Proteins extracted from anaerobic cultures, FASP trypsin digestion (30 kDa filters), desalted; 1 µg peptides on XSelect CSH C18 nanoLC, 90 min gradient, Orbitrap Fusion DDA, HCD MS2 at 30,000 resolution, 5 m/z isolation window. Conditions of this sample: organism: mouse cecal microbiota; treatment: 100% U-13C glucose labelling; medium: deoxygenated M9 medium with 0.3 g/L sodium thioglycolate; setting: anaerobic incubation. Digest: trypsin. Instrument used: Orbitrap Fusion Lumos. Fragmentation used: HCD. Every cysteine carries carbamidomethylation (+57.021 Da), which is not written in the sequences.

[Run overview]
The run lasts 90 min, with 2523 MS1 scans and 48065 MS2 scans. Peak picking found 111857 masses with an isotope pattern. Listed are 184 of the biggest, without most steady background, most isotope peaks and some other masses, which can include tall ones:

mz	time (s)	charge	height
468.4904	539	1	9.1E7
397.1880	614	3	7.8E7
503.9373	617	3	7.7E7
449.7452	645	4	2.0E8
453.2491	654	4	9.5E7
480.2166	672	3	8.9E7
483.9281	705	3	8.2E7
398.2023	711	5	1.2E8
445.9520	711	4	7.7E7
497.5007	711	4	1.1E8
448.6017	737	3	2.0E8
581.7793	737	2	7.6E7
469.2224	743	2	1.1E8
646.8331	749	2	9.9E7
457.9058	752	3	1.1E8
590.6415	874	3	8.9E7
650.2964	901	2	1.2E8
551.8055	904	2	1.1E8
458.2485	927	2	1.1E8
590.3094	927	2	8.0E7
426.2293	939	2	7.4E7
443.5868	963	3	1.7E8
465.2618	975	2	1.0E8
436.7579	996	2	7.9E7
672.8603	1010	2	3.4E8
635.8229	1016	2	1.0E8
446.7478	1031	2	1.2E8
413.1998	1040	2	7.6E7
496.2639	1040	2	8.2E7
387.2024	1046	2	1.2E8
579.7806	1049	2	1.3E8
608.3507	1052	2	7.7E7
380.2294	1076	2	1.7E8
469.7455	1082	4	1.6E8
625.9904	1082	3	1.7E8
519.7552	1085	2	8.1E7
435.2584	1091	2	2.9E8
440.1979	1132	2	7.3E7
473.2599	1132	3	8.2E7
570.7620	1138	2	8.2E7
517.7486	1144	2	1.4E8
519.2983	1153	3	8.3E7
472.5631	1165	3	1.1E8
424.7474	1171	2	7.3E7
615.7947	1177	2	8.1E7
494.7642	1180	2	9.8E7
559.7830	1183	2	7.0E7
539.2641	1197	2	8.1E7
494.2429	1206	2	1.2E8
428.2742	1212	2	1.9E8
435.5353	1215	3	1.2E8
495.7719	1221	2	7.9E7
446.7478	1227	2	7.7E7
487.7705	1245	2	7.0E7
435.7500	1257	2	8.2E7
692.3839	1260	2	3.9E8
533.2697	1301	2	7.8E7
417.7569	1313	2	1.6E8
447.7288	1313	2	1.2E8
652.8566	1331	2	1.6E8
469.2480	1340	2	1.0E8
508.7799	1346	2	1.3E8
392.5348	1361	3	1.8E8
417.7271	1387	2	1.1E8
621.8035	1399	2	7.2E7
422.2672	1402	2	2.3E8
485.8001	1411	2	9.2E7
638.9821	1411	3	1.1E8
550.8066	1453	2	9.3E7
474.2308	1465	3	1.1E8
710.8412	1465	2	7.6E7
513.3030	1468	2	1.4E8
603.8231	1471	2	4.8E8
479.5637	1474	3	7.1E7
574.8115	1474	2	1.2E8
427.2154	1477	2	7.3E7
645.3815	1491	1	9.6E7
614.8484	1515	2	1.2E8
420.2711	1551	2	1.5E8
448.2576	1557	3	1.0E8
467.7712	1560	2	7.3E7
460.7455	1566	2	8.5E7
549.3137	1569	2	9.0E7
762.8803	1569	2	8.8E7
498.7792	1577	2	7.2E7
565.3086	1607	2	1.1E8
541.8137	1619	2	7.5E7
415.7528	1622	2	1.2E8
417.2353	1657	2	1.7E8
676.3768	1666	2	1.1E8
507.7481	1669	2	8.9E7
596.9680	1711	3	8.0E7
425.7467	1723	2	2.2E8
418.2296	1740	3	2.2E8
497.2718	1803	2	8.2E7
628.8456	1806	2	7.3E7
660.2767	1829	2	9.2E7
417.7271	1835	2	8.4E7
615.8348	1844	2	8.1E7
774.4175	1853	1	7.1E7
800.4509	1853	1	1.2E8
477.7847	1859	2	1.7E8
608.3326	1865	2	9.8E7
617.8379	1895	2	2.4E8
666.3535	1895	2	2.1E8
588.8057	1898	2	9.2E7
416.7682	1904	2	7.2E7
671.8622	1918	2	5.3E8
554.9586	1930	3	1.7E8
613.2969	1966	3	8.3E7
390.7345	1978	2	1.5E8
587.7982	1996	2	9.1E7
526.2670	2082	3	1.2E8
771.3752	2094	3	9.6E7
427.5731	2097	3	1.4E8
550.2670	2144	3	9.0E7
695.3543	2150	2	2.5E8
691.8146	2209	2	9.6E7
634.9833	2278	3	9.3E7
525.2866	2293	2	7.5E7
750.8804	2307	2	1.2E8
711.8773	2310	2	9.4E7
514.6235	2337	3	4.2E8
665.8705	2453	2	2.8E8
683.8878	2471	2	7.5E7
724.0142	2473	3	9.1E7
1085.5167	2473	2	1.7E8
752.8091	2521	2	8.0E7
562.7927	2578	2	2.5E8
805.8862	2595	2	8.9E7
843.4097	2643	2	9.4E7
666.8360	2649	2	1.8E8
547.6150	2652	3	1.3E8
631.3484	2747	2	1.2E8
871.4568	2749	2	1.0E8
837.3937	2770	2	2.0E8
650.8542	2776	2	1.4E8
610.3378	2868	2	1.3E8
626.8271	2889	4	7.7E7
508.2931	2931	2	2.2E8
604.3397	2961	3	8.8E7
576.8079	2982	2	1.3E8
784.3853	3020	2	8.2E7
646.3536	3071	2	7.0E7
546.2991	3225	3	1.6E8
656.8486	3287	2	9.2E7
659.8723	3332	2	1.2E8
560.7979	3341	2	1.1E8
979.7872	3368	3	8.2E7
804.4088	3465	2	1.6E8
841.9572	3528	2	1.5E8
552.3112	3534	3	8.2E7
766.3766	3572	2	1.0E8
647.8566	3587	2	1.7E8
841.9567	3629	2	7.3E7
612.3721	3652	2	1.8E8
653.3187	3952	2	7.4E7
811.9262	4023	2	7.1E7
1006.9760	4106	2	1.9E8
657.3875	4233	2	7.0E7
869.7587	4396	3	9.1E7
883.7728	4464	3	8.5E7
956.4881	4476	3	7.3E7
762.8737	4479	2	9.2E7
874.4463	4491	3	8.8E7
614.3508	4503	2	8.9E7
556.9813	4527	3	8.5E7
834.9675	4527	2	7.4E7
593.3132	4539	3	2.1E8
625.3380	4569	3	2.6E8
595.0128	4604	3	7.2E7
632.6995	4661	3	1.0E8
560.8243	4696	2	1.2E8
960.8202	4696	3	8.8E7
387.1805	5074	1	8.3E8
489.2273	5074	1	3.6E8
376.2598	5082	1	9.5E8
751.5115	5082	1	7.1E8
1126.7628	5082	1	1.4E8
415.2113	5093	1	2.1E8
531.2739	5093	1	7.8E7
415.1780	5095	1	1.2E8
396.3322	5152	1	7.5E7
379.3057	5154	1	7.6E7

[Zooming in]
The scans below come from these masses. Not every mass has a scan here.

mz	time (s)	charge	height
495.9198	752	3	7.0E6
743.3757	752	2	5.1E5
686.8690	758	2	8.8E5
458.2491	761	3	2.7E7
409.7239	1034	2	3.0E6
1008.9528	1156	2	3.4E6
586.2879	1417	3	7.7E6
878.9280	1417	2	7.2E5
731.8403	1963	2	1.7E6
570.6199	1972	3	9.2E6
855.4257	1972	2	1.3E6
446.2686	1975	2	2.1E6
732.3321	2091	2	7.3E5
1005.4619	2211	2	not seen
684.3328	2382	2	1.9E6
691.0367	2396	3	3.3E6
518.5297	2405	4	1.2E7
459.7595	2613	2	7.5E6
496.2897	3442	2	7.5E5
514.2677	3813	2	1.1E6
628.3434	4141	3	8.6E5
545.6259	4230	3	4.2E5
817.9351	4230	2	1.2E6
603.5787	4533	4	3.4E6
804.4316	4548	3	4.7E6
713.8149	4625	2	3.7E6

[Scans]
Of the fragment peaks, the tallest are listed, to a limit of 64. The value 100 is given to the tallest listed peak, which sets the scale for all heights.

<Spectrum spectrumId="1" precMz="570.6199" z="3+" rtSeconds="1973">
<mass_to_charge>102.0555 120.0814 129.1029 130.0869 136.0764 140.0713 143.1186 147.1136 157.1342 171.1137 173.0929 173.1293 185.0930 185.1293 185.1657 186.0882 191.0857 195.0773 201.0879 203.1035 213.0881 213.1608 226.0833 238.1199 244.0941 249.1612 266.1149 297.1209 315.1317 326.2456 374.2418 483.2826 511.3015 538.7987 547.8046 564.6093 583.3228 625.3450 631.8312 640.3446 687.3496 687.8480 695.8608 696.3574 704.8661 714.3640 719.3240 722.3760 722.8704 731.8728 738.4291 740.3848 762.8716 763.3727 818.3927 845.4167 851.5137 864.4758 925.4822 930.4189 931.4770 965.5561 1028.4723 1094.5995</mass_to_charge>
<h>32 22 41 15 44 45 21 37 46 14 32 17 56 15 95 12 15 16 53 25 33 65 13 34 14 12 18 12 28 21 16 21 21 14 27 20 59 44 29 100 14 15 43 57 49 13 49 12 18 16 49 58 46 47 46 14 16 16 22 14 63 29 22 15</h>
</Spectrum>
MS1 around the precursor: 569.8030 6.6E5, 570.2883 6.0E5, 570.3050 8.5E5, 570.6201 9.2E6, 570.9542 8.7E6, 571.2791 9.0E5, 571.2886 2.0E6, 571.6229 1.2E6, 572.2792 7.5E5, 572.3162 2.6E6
Possible sequences:
#1 ETAENAENLLNHNLK 0.99
Matched peaks: 640.3446 [y11++]; 583.3228 [y10++]; 740.3848 [y13++]; 696.3574 [y12-NH3++]; 201.0879 [internal-AE]; 704.8661 [y12++]; 738.4291 [y6]; 625.3450 [y5]; 695.8608 [y12-H2O++]; 129.1029 [y1-H2O]; 147.1136 [y1]; 213.0881 [b2-H2O]; 102.0555 [a1]; 173.0929 [internal-TA]; 965.5561 [y8]; 631.8312 [y11-NH3++]; 315.1317 [internal-AEN]; 547.8046 [y9++]; 203.1035 [a2]; 511.3015 [y4]; 483.2826 [y8++]; 731.8728 [y13-NH3++]; 374.2418 [y3]; 851.5137 [y7]; 130.0869 [y1-NH3]; 1094.5995 [y9]; 538.7987 [y9-H2O++]; 244.0941 [internal-EN]; 226.0833 [internal-EN-H2O]; 186.0882 [internal-NA]; 297.1209 [internal-AEN-H2O]

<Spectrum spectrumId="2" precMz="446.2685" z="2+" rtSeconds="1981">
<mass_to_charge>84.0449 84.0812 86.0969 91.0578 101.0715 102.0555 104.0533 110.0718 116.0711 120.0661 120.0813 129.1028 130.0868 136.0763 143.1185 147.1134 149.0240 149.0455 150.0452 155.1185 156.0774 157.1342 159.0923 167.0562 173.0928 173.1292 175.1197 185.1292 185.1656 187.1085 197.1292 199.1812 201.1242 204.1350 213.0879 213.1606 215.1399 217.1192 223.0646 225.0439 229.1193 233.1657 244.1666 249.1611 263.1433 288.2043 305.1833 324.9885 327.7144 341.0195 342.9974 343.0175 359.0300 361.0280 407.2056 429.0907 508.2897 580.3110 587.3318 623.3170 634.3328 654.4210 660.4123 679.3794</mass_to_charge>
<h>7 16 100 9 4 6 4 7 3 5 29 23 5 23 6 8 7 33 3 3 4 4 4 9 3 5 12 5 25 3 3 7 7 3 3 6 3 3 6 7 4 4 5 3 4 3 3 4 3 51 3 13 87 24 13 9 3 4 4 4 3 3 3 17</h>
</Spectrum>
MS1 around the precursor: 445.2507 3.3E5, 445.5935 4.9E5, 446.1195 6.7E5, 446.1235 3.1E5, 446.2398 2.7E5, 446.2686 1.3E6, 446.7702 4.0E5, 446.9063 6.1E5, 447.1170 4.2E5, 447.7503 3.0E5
Possible sequences: no peptide assigned

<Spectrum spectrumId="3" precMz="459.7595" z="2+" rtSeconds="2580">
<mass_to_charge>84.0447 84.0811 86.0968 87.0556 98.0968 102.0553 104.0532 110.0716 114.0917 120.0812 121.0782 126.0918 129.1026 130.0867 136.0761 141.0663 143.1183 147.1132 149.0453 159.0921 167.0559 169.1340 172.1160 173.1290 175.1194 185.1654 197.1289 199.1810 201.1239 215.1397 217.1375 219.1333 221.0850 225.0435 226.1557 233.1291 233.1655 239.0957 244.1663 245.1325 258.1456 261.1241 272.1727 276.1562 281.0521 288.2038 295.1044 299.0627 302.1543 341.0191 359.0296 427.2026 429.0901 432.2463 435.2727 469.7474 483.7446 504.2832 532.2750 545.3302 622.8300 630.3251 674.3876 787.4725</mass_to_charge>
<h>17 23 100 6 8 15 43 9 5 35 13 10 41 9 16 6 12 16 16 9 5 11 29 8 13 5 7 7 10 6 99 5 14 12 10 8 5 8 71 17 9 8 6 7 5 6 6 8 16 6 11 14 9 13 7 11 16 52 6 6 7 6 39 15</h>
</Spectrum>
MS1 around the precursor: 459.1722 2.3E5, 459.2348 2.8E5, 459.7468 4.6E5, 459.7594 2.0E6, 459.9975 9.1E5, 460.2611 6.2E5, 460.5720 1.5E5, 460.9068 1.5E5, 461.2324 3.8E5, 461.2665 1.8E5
Possible sequences:
#1 MLGIPYPK 0.85
#2 none of these 0.15
Matched peaks: 86.0968 [imm(L/I)]; 217.1375 [a2]; 244.1663 [y2]; 504.2832 [y4]; 104.0532 [imm(M)]; 129.1026 [y1-H2O]; 674.3876 [y6]; 84.0811 [imm(K-NH3)]; 245.1325 [b2]; 147.1132 [y1]; 302.1543 [b3]; 136.0761 [imm(Y)]; 787.4725 [y7]; 226.1557 [y2-H2O]; 130.0867 [y1-NH3]; 233.1291 [internal-PY-CO]; 261.1241 [internal-PY]

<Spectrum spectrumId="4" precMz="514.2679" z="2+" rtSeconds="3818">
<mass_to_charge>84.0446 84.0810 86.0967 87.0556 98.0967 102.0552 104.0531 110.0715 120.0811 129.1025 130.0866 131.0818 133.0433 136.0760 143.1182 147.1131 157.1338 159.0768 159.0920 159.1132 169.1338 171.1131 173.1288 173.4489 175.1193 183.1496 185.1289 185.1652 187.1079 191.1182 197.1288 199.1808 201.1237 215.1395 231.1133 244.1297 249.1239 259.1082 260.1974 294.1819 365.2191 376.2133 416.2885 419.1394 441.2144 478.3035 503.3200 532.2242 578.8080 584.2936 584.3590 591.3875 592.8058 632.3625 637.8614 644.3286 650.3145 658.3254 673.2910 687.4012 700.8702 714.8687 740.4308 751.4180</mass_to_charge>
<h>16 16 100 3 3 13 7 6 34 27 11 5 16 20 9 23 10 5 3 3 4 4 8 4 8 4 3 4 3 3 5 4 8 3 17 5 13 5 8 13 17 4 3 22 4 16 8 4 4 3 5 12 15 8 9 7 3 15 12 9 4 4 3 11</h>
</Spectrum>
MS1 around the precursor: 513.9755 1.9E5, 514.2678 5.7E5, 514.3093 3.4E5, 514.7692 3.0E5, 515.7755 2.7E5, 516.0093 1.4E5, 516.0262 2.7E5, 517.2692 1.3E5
Possible sequences:
#1 EFCLLAFK 0.98
Matched peaks: 86.0967 [imm(L/I)]; 120.0811 [imm(F)]; 129.1025 [y1-H2O]; 147.1131 [y1]; 419.1394 [b3-H2O]; 365.2191 [y3]; 84.0446 [imm(E-H2O)]; 84.0810 [imm(K-NH3)]; 133.0433 [imm(C(cam))]; 478.3035 [y4]; 102.0552 [a1]; 249.1239 [a2]; 294.1819 [y2]; 591.3875 [y5]; 130.0866 [y1-NH3]; 751.4180 [y6]; 157.1338 [internal-LA-CO]; 259.1082 [b2-H2O]; 376.2133 [y6++]; 532.2242 [b4-H2O]; 185.1289 [internal-LA]

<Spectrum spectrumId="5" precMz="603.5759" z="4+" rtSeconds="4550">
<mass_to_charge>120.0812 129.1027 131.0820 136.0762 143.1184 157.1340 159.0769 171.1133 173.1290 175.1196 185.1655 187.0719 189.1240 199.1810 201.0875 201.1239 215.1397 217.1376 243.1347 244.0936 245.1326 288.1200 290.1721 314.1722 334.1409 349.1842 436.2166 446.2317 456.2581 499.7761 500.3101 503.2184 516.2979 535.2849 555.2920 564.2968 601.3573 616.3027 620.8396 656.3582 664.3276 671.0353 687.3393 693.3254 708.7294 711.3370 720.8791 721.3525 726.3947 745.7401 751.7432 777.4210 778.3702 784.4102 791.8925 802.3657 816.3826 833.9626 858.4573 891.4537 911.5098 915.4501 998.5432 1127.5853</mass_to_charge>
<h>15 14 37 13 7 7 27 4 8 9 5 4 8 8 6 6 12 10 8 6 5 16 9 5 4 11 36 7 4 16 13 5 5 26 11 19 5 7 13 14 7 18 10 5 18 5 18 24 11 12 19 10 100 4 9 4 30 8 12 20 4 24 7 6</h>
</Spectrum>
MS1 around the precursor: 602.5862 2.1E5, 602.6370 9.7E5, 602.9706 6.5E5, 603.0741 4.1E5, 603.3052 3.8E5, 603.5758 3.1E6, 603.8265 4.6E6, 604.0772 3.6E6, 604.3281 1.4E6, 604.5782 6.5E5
Possible sequences:
#1 SAEITDKLIEAIESGKYQFLR 0.99
Matched peaks: 131.0820 [a2]; 436.2166 [internal-SGKY]; 159.0769 [b2]; 751.7432 [y19+++]; 564.2968 [y9++]; 720.8791 [y12++]; 708.7294 [y18+++]; 671.0353 [y17+++]; 288.1200 [b3]; 499.7761 [y8++]; 120.0812 [imm(F)]; 656.3582 [y11++]; 620.8396 [y10++]; 136.0762 [imm(Y)]; 858.4573 [b8]; 555.2920 [y9-H2O++]; 726.3947 [y5]; 777.4210 [y13++]; 175.1196 [y1]; 833.9626 [y14++]; 998.5432 [y8]; 1127.5853 [y9]; 314.1722 [internal-AEI]; 911.5098 [y7]; 456.2581 [y7++]

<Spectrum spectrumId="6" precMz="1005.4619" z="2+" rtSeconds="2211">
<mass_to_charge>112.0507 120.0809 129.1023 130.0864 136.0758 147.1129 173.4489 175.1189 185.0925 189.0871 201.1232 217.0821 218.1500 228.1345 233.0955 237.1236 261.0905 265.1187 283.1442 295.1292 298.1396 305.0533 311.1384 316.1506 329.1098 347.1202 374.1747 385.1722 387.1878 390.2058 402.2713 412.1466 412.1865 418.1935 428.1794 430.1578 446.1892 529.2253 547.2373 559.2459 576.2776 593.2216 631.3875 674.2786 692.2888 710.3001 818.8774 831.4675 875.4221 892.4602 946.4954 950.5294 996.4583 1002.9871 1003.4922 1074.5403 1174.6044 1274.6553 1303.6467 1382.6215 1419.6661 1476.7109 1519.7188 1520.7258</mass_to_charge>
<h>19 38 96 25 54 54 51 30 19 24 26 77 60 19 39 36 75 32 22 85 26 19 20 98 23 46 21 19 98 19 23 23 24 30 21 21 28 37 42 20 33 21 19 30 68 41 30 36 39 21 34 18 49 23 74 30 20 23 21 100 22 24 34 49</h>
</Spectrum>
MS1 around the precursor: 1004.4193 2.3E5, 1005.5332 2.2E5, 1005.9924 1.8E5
Possible sequences: unassigned

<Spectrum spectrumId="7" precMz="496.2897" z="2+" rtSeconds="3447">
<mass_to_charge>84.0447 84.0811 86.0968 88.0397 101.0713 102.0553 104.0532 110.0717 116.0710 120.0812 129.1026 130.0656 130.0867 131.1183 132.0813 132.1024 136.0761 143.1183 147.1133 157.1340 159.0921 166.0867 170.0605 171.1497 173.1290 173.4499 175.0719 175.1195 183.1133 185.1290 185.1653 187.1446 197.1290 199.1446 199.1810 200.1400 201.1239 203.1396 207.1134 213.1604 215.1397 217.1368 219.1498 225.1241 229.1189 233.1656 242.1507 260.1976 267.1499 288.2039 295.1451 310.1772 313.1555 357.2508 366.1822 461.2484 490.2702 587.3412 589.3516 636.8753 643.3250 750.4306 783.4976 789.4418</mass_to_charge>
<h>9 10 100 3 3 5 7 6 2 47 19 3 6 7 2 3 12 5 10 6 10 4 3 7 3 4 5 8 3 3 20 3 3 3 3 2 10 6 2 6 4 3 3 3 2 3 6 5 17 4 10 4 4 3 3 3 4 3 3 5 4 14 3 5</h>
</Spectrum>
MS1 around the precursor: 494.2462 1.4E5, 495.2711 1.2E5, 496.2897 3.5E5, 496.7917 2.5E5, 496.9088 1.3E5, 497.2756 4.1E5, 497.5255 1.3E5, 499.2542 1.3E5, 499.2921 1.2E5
Possible sequences: unknown

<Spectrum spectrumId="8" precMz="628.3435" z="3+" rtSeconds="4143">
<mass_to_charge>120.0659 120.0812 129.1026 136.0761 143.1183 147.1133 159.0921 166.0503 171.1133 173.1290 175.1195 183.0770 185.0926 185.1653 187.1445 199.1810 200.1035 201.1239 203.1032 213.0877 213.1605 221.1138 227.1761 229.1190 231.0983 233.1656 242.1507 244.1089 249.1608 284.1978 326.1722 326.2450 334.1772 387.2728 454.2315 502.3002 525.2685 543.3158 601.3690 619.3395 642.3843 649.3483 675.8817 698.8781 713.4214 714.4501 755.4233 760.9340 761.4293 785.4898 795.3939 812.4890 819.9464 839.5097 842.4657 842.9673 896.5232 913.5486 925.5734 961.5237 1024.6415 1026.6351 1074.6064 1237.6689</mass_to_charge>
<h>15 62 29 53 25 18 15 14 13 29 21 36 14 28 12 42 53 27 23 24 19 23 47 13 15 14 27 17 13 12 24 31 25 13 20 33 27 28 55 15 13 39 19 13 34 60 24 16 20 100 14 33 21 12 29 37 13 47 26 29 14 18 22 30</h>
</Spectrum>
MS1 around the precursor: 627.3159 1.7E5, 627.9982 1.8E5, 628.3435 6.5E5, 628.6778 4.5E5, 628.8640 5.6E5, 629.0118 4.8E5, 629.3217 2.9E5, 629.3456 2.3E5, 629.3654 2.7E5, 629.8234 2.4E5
Possible sequences:
#1 AQYGIIYIDEIDKITK 0.90
Matched peaks: 136.0761 [imm(Y)]; 200.1035 [b2]; 842.9673 [y14++ M+1]; 183.0770 [b2-NH3]; 1237.6689 [y10]; 961.5237 [y8]; 129.1026 [y1-H2O]; 842.4657 [y14++]; 1074.6064 [y9]; 761.4293 [y13++ M+1]; 675.8817 [y11++]; 147.1133 [y1]; 760.9340 [y13++]; 619.3395 [y10++]
Apparently also in the isolation window: ETLQALVDIVR, 2+, precursor 628.86. Ions: 175.1195 [y1]; 231.0983 [b2]; 387.2728 [y3]; 502.3002 [y4]; 601.3690 [y5]; 714.4501 [y6]; 785.4898 [y7]; 913.5486 [y8]; 1026.6351 [y9]

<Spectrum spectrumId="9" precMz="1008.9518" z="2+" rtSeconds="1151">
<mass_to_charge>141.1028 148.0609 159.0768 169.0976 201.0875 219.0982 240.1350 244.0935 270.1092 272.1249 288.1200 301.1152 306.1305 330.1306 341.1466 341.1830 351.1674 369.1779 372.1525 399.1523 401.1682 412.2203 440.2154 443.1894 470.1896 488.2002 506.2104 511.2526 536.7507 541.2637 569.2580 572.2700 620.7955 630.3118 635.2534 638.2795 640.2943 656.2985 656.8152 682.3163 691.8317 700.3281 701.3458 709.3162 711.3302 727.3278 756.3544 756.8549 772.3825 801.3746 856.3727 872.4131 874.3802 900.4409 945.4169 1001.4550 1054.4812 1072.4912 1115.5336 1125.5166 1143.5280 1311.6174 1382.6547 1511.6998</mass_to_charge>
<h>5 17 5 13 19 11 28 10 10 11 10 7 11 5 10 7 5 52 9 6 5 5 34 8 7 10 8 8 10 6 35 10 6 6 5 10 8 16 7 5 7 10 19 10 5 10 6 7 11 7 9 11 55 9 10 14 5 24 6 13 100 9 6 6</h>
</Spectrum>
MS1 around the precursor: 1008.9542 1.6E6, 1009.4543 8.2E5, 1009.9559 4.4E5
Possible sequences:
#1 NEGAAKETAEAAPAAEAESAE 0.99
Matched peaks: 1143.5280 [b12]; 874.3802 [y9]; 369.1779 [internal-EAAP]; 569.2580 [internal-PAAEAE]; 440.2154 [internal-PAAEA]; 240.1350 [internal-AAP]; 1072.4912 [b11]; 201.0875 [y2-H2O]; 148.0609 [y1]; 1001.4550 [b10]; 169.0976 [internal-AP]; 1125.5166 [b12-H2O]; 272.1249 [internal-AEA]; 306.1305 [y3]; 219.0982 [y2]; 872.4131 [b9]; 488.2002 [y5-H2O]; 244.0935 [b2]; 700.3281 [b7]; 572.2700 [b12++]; 945.4169 [y10]; 288.1200 [y3-H2O]; 536.7507 [b11++]; 1311.6174 [b14]; 372.1525 [b4]; 856.3727 [y9-H2O]; 443.1894 [b5]; 506.2104 [y5]; 301.1152 [b3]; 691.8317 [b15++]; 801.3746 [b8]; 756.8549 [b16++ M+1]; 756.3544 [b16++]; 1115.5336 [a12]; 1382.6547 [b15]; 620.7955 [b13++]; 1511.6998 [b16]; 401.1682 [internal-AEAE]; 1054.4812 [b11-H2O]; 682.3163 [b7-H2O]; 635.2534 [y6]; 141.1028 [internal-AP-CO]; 159.0768 [internal-SA]; 330.1306 [internal-EAE]

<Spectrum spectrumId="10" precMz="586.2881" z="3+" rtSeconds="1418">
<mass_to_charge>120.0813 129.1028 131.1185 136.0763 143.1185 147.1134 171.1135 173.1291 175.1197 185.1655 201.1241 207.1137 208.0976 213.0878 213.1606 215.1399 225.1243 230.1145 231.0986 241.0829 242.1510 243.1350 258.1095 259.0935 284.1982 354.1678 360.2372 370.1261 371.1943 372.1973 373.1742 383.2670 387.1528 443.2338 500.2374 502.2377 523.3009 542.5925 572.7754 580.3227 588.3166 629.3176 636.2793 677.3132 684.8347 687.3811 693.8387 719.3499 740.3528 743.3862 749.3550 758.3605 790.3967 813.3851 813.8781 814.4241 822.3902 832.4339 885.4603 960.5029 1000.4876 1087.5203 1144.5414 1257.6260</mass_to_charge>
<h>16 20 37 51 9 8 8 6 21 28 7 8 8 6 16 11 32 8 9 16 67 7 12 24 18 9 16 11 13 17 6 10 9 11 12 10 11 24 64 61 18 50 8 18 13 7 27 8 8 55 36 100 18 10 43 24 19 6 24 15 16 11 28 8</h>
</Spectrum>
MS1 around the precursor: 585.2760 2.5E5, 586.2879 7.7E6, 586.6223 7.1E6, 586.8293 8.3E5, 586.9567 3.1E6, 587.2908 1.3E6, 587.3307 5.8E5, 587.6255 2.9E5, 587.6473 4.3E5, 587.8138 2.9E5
Possible sequences:
#1 IQEELGSDAAYGYGKR 0.99
Matched peaks: 758.3605 [y14++]; 242.1510 [b2]; 572.7754 [y11++]; 580.3227 [y5]; 743.3862 [y6]; 136.0763 [imm(Y)]; 629.3176 [y12++]; 813.8781 [y15-NH3++]; 749.3550 [y14-H2O++]; 225.1243 [b2-NH3]; 1144.5414 [y11]; 693.8387 [y13++]; 259.0935 [internal-EE]; 814.4241 [y7]; 885.4603 [y8]; 175.1197 [y1]; 822.3902 [y15++]; 372.1973 [y6++]; 1000.4876 [y9]; 360.2372 [y3]; 241.0829 [internal-EE-H2O]; 371.1943 [b3]; 684.8347 [y13-H2O++]; 258.1095 [internal-QE]; 500.2374 [b4]; 215.1399 [internal-EL-CO]; 443.2338 [y8++]; 523.3009 [y4]; 1087.5203 [y10]; 813.3851 [y15-H2O++]; 143.1185 [internal-LG-CO]; 231.0986 [internal-EE-CO]; 354.1678 [b3-NH3]; 387.1528 [internal-QEE]; 1257.6260 [y12]; 230.1145 [internal-QE-CO]; 171.1135 [internal-LG]; 740.3528 [b7-NH3]; 243.1350 [internal-EL]; 373.1742 [internal-LGSD]

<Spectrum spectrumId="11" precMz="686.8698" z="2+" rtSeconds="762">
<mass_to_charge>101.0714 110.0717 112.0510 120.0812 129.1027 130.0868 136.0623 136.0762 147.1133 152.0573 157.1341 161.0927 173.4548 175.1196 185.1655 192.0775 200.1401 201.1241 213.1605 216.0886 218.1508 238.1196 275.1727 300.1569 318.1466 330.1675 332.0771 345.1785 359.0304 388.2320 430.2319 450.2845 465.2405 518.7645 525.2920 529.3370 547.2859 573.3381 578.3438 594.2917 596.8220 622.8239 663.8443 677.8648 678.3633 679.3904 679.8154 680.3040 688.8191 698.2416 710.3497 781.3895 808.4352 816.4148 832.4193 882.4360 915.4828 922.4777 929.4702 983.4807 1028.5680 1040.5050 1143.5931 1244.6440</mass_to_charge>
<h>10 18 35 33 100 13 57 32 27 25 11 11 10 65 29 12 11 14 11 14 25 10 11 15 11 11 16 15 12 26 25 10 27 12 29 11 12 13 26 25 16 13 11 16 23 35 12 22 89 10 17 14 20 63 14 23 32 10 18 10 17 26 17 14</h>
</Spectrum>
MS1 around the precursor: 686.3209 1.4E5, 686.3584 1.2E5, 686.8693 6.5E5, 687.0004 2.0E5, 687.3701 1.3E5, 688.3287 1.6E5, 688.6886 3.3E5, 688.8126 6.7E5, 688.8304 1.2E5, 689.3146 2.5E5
Possible sequences:
#1 KTDLVQYHGVGR 0.99
Matched peaks: 175.1196 [y1]; 816.4148 [y7]; 136.0762 [imm(Y)]; 915.4828 [y8]; 525.2920 [y5]; 388.2320 [y4]; 678.3633 [precursor-NH3++]; 110.0717 [imm(H)]; 1143.5931 [y10]; 1028.5680 [y9]; 677.8648 [precursor-H2O++]; 345.1785 [b3]; 1244.6440 [y11]; 622.8239 [y11++]; 330.1675 [internal-TDL]; 101.0714 [imm(Q)]

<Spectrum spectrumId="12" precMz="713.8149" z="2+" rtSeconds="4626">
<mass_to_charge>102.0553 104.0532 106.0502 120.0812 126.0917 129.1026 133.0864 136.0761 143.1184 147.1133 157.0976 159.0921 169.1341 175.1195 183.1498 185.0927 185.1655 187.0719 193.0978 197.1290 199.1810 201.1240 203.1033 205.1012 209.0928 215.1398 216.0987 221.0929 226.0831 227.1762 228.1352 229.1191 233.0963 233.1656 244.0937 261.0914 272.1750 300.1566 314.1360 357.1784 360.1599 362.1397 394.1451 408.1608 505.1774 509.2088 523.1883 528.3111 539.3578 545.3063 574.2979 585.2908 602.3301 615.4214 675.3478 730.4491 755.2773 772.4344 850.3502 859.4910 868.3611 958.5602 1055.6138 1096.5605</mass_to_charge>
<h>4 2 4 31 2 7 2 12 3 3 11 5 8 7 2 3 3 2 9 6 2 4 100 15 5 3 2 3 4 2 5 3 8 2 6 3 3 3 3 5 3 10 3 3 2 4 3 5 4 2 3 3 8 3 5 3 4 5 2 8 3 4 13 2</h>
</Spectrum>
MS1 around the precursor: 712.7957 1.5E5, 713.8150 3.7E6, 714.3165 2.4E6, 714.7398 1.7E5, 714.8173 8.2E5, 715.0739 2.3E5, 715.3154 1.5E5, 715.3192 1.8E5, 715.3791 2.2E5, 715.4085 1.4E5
Possible sequences:
#1 TMEFMDLLNEPS 0.99
Matched peaks: 203.1033 [y2]; 120.0812 [imm(F)]; 205.1012 [a2]; 362.1397 [b3]; 233.0963 [b2]; 244.0937 [internal-NE]; 357.1784 [internal-LNE]; 228.1352 [internal-LN]; 106.0502 [y1]; 102.0553 [imm(E)]; 201.1240 [internal-DL-CO]; 755.2773 [b6]; 226.0831 [internal-NE-H2O]; 509.2088 [b4]; 868.3611 [b7]; 394.1451 [internal-FMD]; 229.1191 [internal-DL]; 261.0914 [internal-ME]; 408.1608 [internal-MEF]; 314.1360 [y3-H2O]; 185.0927 [y2-H2O]; 360.1599 [internal-MDL]; 523.1883 [internal-EFMD]; 104.0532 [imm(M)]; 227.1762 [internal-LL]; 199.1810 [internal-LL-CO]; 850.3502 [b7-H2O]; 216.0987 [internal-NE-CO]

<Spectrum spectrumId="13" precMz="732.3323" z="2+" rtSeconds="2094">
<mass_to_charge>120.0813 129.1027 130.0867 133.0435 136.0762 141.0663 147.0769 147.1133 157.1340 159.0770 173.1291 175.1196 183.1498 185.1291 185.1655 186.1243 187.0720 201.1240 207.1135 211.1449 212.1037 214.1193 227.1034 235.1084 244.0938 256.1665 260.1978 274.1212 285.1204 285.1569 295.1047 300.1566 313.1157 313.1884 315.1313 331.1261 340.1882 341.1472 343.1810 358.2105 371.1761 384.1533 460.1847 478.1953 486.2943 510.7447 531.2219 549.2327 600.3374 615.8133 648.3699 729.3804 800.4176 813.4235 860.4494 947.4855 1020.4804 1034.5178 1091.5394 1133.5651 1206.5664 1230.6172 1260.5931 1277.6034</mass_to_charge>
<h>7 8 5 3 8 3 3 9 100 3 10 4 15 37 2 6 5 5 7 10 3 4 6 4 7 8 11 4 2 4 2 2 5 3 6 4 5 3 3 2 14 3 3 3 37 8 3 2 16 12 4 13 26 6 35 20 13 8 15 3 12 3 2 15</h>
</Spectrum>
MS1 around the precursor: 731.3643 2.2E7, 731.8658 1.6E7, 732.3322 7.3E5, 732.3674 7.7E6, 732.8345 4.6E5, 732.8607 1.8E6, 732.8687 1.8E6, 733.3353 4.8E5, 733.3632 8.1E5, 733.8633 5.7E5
Possible sequences: unidentified

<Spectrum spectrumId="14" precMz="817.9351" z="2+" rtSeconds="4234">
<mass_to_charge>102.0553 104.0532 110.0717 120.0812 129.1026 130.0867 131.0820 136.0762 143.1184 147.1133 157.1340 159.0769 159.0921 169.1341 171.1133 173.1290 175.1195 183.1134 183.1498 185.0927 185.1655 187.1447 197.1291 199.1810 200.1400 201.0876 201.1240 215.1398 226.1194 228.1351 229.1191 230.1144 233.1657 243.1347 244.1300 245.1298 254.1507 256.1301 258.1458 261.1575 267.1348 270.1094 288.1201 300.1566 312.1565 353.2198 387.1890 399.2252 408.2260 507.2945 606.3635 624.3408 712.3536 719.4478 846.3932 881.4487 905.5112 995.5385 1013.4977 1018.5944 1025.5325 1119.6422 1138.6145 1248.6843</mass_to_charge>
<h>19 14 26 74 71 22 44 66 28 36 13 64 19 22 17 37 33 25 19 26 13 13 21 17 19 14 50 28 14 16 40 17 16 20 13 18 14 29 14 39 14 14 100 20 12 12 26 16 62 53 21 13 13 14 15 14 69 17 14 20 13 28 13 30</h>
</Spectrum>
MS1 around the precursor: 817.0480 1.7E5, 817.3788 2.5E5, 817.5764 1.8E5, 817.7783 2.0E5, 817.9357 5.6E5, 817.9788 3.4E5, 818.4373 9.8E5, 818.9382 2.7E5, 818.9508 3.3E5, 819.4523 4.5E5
Possible sequences:
#1 SAEVETLGELVVFNK 0.99
Matched peaks: 288.1201 [b3]; 120.0812 [imm(F)]; 129.1026 [y1-H2O]; 905.5112 [y8]; 159.0769 [b2]; 408.2260 [y3]; 507.2945 [y4]; 201.1240 [internal-EV-CO]; 131.0820 [a2]; 229.1191 [internal-EV]; 261.1575 [y2]; 147.1133 [y1]; 1248.6843 [y11]; 215.1398 [internal-TL]; 143.1184 [internal-LG-CO]; 1119.6422 [y10]; 387.1890 [b4]; 130.0867 [y1-NH3]; 606.3635 [y5]; 197.1291 [internal-TL-H2O]; 243.1347 [internal-EL]; 1018.5944 [y9]; 300.1566 [internal-AEV]; 102.0553 [imm(E)]; 171.1133 [internal-LG]; 399.2252 [internal-GELV]; 270.1094 [b3-H2O]; 201.0876 [internal-AE]; 719.4478 [y6]; 244.1300 [y2-NH3]; 712.3536 [b7-H2O]; 187.1447 [internal-TL-CO]

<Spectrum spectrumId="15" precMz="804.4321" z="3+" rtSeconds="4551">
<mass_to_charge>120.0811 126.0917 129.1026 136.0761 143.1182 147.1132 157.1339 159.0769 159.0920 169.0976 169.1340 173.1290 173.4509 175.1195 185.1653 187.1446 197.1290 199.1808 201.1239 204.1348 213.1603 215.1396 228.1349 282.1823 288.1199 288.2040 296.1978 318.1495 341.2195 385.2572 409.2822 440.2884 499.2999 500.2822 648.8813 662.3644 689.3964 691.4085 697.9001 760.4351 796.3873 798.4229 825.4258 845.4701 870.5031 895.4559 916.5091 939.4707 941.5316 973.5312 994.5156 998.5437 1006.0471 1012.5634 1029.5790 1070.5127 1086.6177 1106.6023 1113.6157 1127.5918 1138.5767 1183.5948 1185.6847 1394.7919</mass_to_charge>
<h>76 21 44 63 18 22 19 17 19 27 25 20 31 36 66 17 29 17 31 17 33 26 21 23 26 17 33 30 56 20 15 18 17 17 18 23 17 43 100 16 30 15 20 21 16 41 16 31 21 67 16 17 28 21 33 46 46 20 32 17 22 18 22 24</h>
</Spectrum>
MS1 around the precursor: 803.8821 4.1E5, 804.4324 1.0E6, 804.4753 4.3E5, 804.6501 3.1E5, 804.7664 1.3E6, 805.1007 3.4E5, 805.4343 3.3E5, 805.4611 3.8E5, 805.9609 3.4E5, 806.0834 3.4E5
The same neutral mass as scan 5, in a different charge state and at about the same time. Recurring here: that scan's b2, b3, y1, y8 and y9.
Possible sequences:
#1 SAEITDKLIEAIESGKYQFLR 0.90
Matched peaks: 120.0811 [imm(F)]; 136.0761 [imm(Y)]; 175.1195 [y1]; 1006.0471 [y17++]; 288.1199 [b3]; 159.0769 [b2]; 1127.5918 [y9]; 288.2040 [y2]; 998.5437 [y8]

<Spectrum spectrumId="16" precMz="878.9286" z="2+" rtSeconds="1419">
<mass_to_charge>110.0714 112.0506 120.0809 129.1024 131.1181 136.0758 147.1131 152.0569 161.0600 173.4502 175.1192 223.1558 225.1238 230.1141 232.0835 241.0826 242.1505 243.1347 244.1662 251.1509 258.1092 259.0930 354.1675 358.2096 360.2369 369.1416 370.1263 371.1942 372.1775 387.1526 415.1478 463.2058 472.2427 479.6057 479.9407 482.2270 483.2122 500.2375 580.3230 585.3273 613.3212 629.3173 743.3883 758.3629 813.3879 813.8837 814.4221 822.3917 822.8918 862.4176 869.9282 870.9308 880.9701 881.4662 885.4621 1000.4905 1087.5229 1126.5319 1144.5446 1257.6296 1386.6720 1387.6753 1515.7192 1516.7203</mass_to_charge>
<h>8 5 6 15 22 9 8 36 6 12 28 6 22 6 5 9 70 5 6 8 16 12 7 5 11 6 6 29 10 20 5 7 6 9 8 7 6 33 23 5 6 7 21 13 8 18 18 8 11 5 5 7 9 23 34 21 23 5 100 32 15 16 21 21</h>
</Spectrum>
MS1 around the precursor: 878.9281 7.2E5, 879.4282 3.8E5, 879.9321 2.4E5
Same neutral mass as scan 10, at another charge and at about the same time. Shared peaks include scan 10's y8, y9, y10, y11, y12, y12++, y14++ and y15++.
Possible sequences:
#1 IQEELGSDAAYGYGKR 0.99
Matched peaks: 1144.5446 [y11]; 242.1505 [b2]; 885.4621 [y8]; 500.2375 [b4]; 1257.6296 [y12]; 371.1942 [b3]; 175.1192 [y1]; 1087.5229 [y10]; 580.3230 [y5]; 225.1238 [b2-NH3]; 1516.7203 [y14 M+1]; 743.3883 [y6]; 1515.7192 [y14]; 1000.4905 [y9]; 387.1526 [internal-QEE]; 814.4221 [y7]; 813.8837 [y15-NH3++]; 1387.6753 [y13 M+1]; 258.1092 [internal-QE]; 1386.6720 [y13]; 758.3629 [y14++]; 259.0930 [internal-EE]; 360.2369 [y3]; 822.8918 [y15++ M+1]; 372.1775 [internal-EEL]; 241.0826 [internal-EE-H2O]; 136.0758 [imm(Y)]; 813.3879 [y15-H2O++]; 822.3917 [y15++]; 629.3173 [y12++]; 354.1675 [b3-NH3]; 482.2270 [b4-H2O]; 230.1141 [internal-QE-CO]; 483.2122 [b4-NH3]; 472.2427 [a4]; 613.3212 [b5]; 369.1416 [internal-QEE-H2O]; 1126.5319 [y11-H2O]; 585.3273 [a5]; 869.9282 [precursor-H2O++]; 243.1347 [internal-EL]

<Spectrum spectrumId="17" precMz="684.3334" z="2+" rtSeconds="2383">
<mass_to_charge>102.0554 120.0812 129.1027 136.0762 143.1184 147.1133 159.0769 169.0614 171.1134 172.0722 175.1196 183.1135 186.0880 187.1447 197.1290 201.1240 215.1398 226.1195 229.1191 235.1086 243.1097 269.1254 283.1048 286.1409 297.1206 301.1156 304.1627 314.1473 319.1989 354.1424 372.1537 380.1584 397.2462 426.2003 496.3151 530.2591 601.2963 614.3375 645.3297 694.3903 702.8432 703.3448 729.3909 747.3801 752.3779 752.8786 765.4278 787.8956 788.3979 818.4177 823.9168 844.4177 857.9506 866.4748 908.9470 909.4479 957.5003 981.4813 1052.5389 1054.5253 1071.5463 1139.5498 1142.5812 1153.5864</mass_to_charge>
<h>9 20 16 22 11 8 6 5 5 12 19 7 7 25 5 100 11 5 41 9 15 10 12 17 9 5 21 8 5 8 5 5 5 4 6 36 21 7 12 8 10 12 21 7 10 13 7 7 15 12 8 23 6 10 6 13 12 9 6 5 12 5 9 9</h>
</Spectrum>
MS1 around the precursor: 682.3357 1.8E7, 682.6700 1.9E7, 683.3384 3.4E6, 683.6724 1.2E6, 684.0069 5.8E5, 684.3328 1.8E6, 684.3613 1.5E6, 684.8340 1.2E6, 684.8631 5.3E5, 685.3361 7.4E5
Possible sequences:
#1 DLGTYANWQATK 0.99
Matched peaks: 201.1240 [a2]; 229.1191 [b2]; 136.0762 [imm(Y)]; 286.1409 [b3]; 129.1027 [y1-H2O]; 818.4177 [y7]; 981.4813 [y8]; 147.1133 [y1]; 747.3801 [y6]; 1139.5498 [y10]; 319.1989 [y3]

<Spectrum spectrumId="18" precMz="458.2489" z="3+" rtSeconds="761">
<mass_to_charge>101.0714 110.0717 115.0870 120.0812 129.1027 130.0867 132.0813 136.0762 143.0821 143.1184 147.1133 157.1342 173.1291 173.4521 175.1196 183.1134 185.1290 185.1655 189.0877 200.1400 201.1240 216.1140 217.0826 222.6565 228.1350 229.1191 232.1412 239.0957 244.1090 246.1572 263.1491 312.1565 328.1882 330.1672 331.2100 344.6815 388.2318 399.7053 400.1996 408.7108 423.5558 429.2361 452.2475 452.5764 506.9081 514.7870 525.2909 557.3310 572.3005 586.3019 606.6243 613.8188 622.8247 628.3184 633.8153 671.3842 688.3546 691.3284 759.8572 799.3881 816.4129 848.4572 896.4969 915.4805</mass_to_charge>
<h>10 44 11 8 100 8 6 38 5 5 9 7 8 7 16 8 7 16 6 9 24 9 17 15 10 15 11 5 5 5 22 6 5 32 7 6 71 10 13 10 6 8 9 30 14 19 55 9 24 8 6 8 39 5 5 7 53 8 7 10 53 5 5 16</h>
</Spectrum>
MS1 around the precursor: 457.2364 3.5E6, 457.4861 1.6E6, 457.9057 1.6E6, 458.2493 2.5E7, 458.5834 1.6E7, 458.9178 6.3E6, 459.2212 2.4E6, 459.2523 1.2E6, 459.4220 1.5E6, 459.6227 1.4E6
Same neutral mass as scan 11, at another charge and at about the same time. Shared peaks include scan 11's y1, y4, y5, y7, y8 and y11++.
Possible sequences:
#1 KTDLVQYHGVGR 0.99
Matched peaks: 388.2318 [y4]; 525.2909 [y5]; 816.4129 [y7]; 688.3546 [y6]; 110.0717 [imm(H)]; 622.8247 [y11++]; 136.0762 [imm(Y)]; 330.1672 [internal-TDL]; 452.5764 [precursor-NH3+++]; 572.3005 [y10++]; 201.1240 [internal-DL-CO]; 263.1491 [y5++]; 514.7870 [y9++]; 217.0826 [internal-TD]; 175.1196 [y1]; 915.4805 [y8]; 229.1191 [internal-DL]; 400.1996 [y7-NH3++]; 232.1412 [y2]; 799.3881 [y7-NH3]; 101.0714 [imm(Q)]; 408.7108 [y7++]; 228.1350 [internal-VQ]; 200.1400 [internal-VQ-CO]; 452.2475 [precursor-H2O+++]; 557.3310 [b5]; 613.8188 [y11-H2O++]; 429.2361 [internal-TDLV]; 331.2100 [y3]; 189.0877 [internal-TD-CO]; 344.6815 [y6++]; 312.1565 [internal-TDL-H2O]; 328.1882 [internal-DLV]; 848.4572 [b7]

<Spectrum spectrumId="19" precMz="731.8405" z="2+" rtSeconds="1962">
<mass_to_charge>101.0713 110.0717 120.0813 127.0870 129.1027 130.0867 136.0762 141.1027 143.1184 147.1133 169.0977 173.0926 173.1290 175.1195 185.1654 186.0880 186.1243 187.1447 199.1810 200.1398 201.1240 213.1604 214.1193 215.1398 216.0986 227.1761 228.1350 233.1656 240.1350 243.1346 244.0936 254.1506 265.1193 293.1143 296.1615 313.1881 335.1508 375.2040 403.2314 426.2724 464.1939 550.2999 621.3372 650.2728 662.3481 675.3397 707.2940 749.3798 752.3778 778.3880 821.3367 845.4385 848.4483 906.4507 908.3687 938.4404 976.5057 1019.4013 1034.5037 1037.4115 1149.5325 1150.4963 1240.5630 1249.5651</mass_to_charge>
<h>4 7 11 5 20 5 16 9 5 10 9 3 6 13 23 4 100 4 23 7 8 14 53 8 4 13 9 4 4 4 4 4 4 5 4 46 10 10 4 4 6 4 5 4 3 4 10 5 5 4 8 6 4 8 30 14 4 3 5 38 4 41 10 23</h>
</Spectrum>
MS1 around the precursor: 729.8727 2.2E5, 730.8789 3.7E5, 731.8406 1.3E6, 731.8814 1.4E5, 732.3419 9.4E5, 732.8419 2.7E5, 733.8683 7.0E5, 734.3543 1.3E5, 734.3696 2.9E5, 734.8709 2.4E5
Possible sequences:
#1 NVVIESNGWECR 0.99
Matched peaks: 186.1243 [a2]; 214.1193 [b2]; 313.1881 [b3]; 1150.4963 [y9]; 1037.4115 [y8]; 908.3687 [y7]; 1249.5651 [y10]; 185.1654 [internal-VI-CO]; 213.1604 [internal-VI]; 175.1195 [y1]; 707.2940 [y5]; 335.1508 [y2]; 821.3367 [y6]; 215.1398 [internal-IE-CO]; 464.1939 [y3]; 426.2724 [b4]; 243.1346 [internal-IE]; 296.1615 [b3-NH3]; 650.2728 [y4]; 1019.4013 [y8-H2O]

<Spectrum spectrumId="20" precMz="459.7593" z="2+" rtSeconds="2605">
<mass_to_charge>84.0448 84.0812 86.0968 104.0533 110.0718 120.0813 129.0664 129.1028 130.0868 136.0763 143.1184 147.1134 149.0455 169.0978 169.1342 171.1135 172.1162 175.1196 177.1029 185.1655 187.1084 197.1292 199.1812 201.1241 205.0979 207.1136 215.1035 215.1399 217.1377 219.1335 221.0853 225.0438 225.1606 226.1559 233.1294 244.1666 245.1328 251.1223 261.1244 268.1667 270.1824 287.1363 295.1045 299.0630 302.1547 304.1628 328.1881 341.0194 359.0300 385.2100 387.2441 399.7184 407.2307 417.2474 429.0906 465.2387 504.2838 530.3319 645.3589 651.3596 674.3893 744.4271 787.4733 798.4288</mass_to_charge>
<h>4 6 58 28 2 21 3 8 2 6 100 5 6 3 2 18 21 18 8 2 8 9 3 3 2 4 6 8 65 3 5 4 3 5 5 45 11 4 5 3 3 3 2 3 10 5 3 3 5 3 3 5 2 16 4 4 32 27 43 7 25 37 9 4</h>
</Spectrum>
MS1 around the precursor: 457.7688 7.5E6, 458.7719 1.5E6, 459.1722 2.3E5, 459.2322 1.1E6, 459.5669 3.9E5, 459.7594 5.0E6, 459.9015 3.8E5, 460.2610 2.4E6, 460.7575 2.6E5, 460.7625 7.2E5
The same precursor as scan 3 and at about the same time. Recurring here: scan 3's b2, b3, y1, y2, y4, y6 and y7.
Possible sequences:
#1 MLGIPYPK 0.95
Matched peaks: 217.1377 [a2]; 86.0968 [imm(L/I)]; 244.1666 [y2]; 504.2838 [y4]; 104.0533 [imm(M)]; 674.3893 [y6]; 245.1328 [b2]; 302.1547 [b3]; 787.4733 [y7]; 129.1028 [y1-H2O]; 136.0763 [imm(Y)]; 84.0812 [imm(K-NH3)]; 147.1134 [y1]; 226.1559 [y2-H2O]; 268.1667 [internal-GIP]; 407.2307 [y3]; 130.0868 [y1-NH3]

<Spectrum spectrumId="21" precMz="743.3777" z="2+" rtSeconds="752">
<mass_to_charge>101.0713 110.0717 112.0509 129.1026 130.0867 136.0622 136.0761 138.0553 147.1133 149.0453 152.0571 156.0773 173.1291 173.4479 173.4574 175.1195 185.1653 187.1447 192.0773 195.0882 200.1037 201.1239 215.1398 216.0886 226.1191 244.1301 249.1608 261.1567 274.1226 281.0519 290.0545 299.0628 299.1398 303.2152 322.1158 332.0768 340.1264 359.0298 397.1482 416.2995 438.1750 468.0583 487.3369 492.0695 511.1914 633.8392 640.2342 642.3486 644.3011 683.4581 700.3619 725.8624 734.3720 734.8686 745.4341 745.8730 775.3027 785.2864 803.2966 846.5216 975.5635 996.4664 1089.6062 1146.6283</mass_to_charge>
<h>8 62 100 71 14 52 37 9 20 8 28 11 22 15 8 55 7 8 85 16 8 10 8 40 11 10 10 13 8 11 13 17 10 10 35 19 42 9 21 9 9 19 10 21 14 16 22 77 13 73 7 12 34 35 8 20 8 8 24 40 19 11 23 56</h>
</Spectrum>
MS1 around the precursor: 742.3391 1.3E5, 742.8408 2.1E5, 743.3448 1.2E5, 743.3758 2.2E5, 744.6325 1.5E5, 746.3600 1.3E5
Possible sequences:
#1 SDHGNEYPVALKR 0.99
Matched peaks: 642.3486 [y11++]; 683.4581 [y6]; 110.0717 [imm(H)]; 1146.6283 [y10]; 175.1195 [y1]; 340.1264 [b3]; 846.5216 [y7]; 136.0761 [imm(Y)]; 734.8686 [precursor-NH3++]; 322.1158 [b3-H2O]; 734.3720 [precursor-H2O++]; 803.2966 [b7]; 1089.6062 [y9]; 640.2342 [b6]; 397.1482 [b4]; 975.5635 [y8]; 633.8392 [y11-NH3++]; 195.0882 [internal-HG]; 511.1914 [b5]; 303.2152 [y2]; 487.3369 [y4]; 438.1750 [internal-HGNE]; 416.2995 [y3]; 775.3027 [a7]; 785.2864 [b7-H2O]

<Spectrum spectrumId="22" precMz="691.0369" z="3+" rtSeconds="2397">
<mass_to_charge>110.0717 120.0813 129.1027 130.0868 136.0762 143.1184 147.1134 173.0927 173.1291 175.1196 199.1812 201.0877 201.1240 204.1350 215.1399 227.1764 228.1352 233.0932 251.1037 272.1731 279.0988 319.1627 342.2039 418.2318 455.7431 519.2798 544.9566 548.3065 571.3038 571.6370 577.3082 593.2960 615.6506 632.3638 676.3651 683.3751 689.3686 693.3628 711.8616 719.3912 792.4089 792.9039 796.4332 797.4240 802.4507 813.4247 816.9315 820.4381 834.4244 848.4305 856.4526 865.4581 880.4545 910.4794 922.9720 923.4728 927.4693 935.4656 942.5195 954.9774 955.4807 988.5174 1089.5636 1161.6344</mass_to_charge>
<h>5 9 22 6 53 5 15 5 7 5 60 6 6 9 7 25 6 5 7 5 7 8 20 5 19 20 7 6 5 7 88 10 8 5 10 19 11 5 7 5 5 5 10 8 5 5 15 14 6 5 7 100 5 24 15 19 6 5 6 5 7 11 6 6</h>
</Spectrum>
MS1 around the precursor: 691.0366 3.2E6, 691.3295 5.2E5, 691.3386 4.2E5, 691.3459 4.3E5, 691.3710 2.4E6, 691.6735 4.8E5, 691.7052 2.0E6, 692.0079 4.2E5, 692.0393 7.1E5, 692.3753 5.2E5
Possible sequences:
#1 LLDPPLHEFVPHQTATQK 0.99
Matched peaks: 865.4581 [y15++]; 577.3082 [y15+++]; 199.1812 [a2]; 227.1764 [b2]; 910.4794 [y8]; 129.1027 [y1-H2O]; 342.2039 [b3]; 923.4728 [y16++ M+1]; 455.7431 [y8++]; 816.9315 [y14++]; 147.1134 [y1]; 922.9720 [y16++]; 689.3686 [b12-H2O++]; 676.3651 [y6]; 120.0813 [imm(F)]; 615.6506 [y16+++]; 856.4526 [y15-H2O++]; 711.8616 [y12++]; 130.0868 [y1-NH3]; 548.3065 [y5]; 1161.6344 [b10]; 110.0717 [imm(H)]; 813.4247 [y7]; 173.0927 [internal-TA]

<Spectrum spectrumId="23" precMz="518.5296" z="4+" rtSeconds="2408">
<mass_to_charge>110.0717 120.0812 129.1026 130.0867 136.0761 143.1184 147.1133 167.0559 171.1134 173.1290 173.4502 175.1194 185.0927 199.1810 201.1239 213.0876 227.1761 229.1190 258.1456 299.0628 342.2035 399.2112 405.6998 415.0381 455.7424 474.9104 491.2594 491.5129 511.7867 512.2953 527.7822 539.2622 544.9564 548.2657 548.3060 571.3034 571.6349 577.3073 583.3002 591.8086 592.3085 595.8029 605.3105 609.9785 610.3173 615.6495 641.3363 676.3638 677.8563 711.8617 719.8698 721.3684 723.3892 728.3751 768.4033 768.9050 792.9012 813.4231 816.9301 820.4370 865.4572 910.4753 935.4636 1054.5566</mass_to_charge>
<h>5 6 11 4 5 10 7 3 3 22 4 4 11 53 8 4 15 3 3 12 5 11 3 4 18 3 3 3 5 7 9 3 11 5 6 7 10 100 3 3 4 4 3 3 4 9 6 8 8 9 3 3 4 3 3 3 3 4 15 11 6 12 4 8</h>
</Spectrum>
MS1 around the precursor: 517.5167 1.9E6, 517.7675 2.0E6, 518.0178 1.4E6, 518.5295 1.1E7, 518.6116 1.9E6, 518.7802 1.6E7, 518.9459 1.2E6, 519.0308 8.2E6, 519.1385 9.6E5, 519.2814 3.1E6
Same neutral mass as scan 22, at another charge and at about the same time. Shared peaks include scan 22's y7, y8, y8++, y12++, y14++, y15++, y15+++ and y16+++.
Possible sequences:
#1 LLDPPLHEFVPHQTATQK 0.99
Matched peaks: 577.3073 [y15+++]; 199.1810 [a2]; 455.7424 [y8++]; 816.9301 [y14++]; 227.1761 [b2]; 910.4753 [y8]; 544.9564 [y14+++]; 129.1026 [y1-H2O]; 185.0927 [internal-DP-CO]; 615.6495 [y16+++]; 711.8617 [y12++]; 676.3638 [y6]; 201.1239 [internal-LD-CO]; 147.1133 [y1]; 865.4572 [y15++]; 548.3060 [y5]; 120.0812 [imm(F)]; 110.0717 [imm(H)]; 342.2035 [b3]; 723.3892 [internal-PLHEFV]; 213.0876 [internal-DP]; 813.4231 [y7]; 130.0867 [y1-NH3]; 258.1456 [y2-NH3]; 721.3684 [internal-PPLHEF]; 229.1190 [internal-LD]; 768.9050 [y13++ M+1]; 474.9104 [y12+++]; 768.4033 [y13++]

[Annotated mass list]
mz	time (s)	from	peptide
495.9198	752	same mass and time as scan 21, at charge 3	SDHGNEYPVALKR
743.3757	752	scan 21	SDHGNEYPVALKR
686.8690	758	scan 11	KTDLVQYHGVGR
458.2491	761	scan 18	KTDLVQYHGVGR
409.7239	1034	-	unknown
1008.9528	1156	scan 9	NEGAAKETAEAAPAAEAESAE
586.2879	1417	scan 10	IQEELGSDAAYGYGKR
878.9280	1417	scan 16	IQEELGSDAAYGYGKR
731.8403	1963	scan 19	NVVIESNGWECR
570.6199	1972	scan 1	ETAENAENLLNHNLK
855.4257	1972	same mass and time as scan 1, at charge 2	ETAENAENLLNHNLK
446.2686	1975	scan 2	unknown
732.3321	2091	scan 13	unknown
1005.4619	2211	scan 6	unknown
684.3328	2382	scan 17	DLGTYANWQATK
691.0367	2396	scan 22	LLDPPLHEFVPHQTATQK
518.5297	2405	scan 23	LLDPPLHEFVPHQTATQK
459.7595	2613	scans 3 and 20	MLGIPYPK
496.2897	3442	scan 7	unknown
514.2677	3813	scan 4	EFCLLAFK
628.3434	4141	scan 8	AQYGIIYIDEIDKITK
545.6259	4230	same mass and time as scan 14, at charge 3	SAEVETLGELVVFNK
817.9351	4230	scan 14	SAEVETLGELVVFNK
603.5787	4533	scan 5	SAEITDKLIEAIESGKYQFLR
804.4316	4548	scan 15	SAEITDKLIEAIESGKYQFLR
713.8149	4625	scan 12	TMEFMDLLNEPS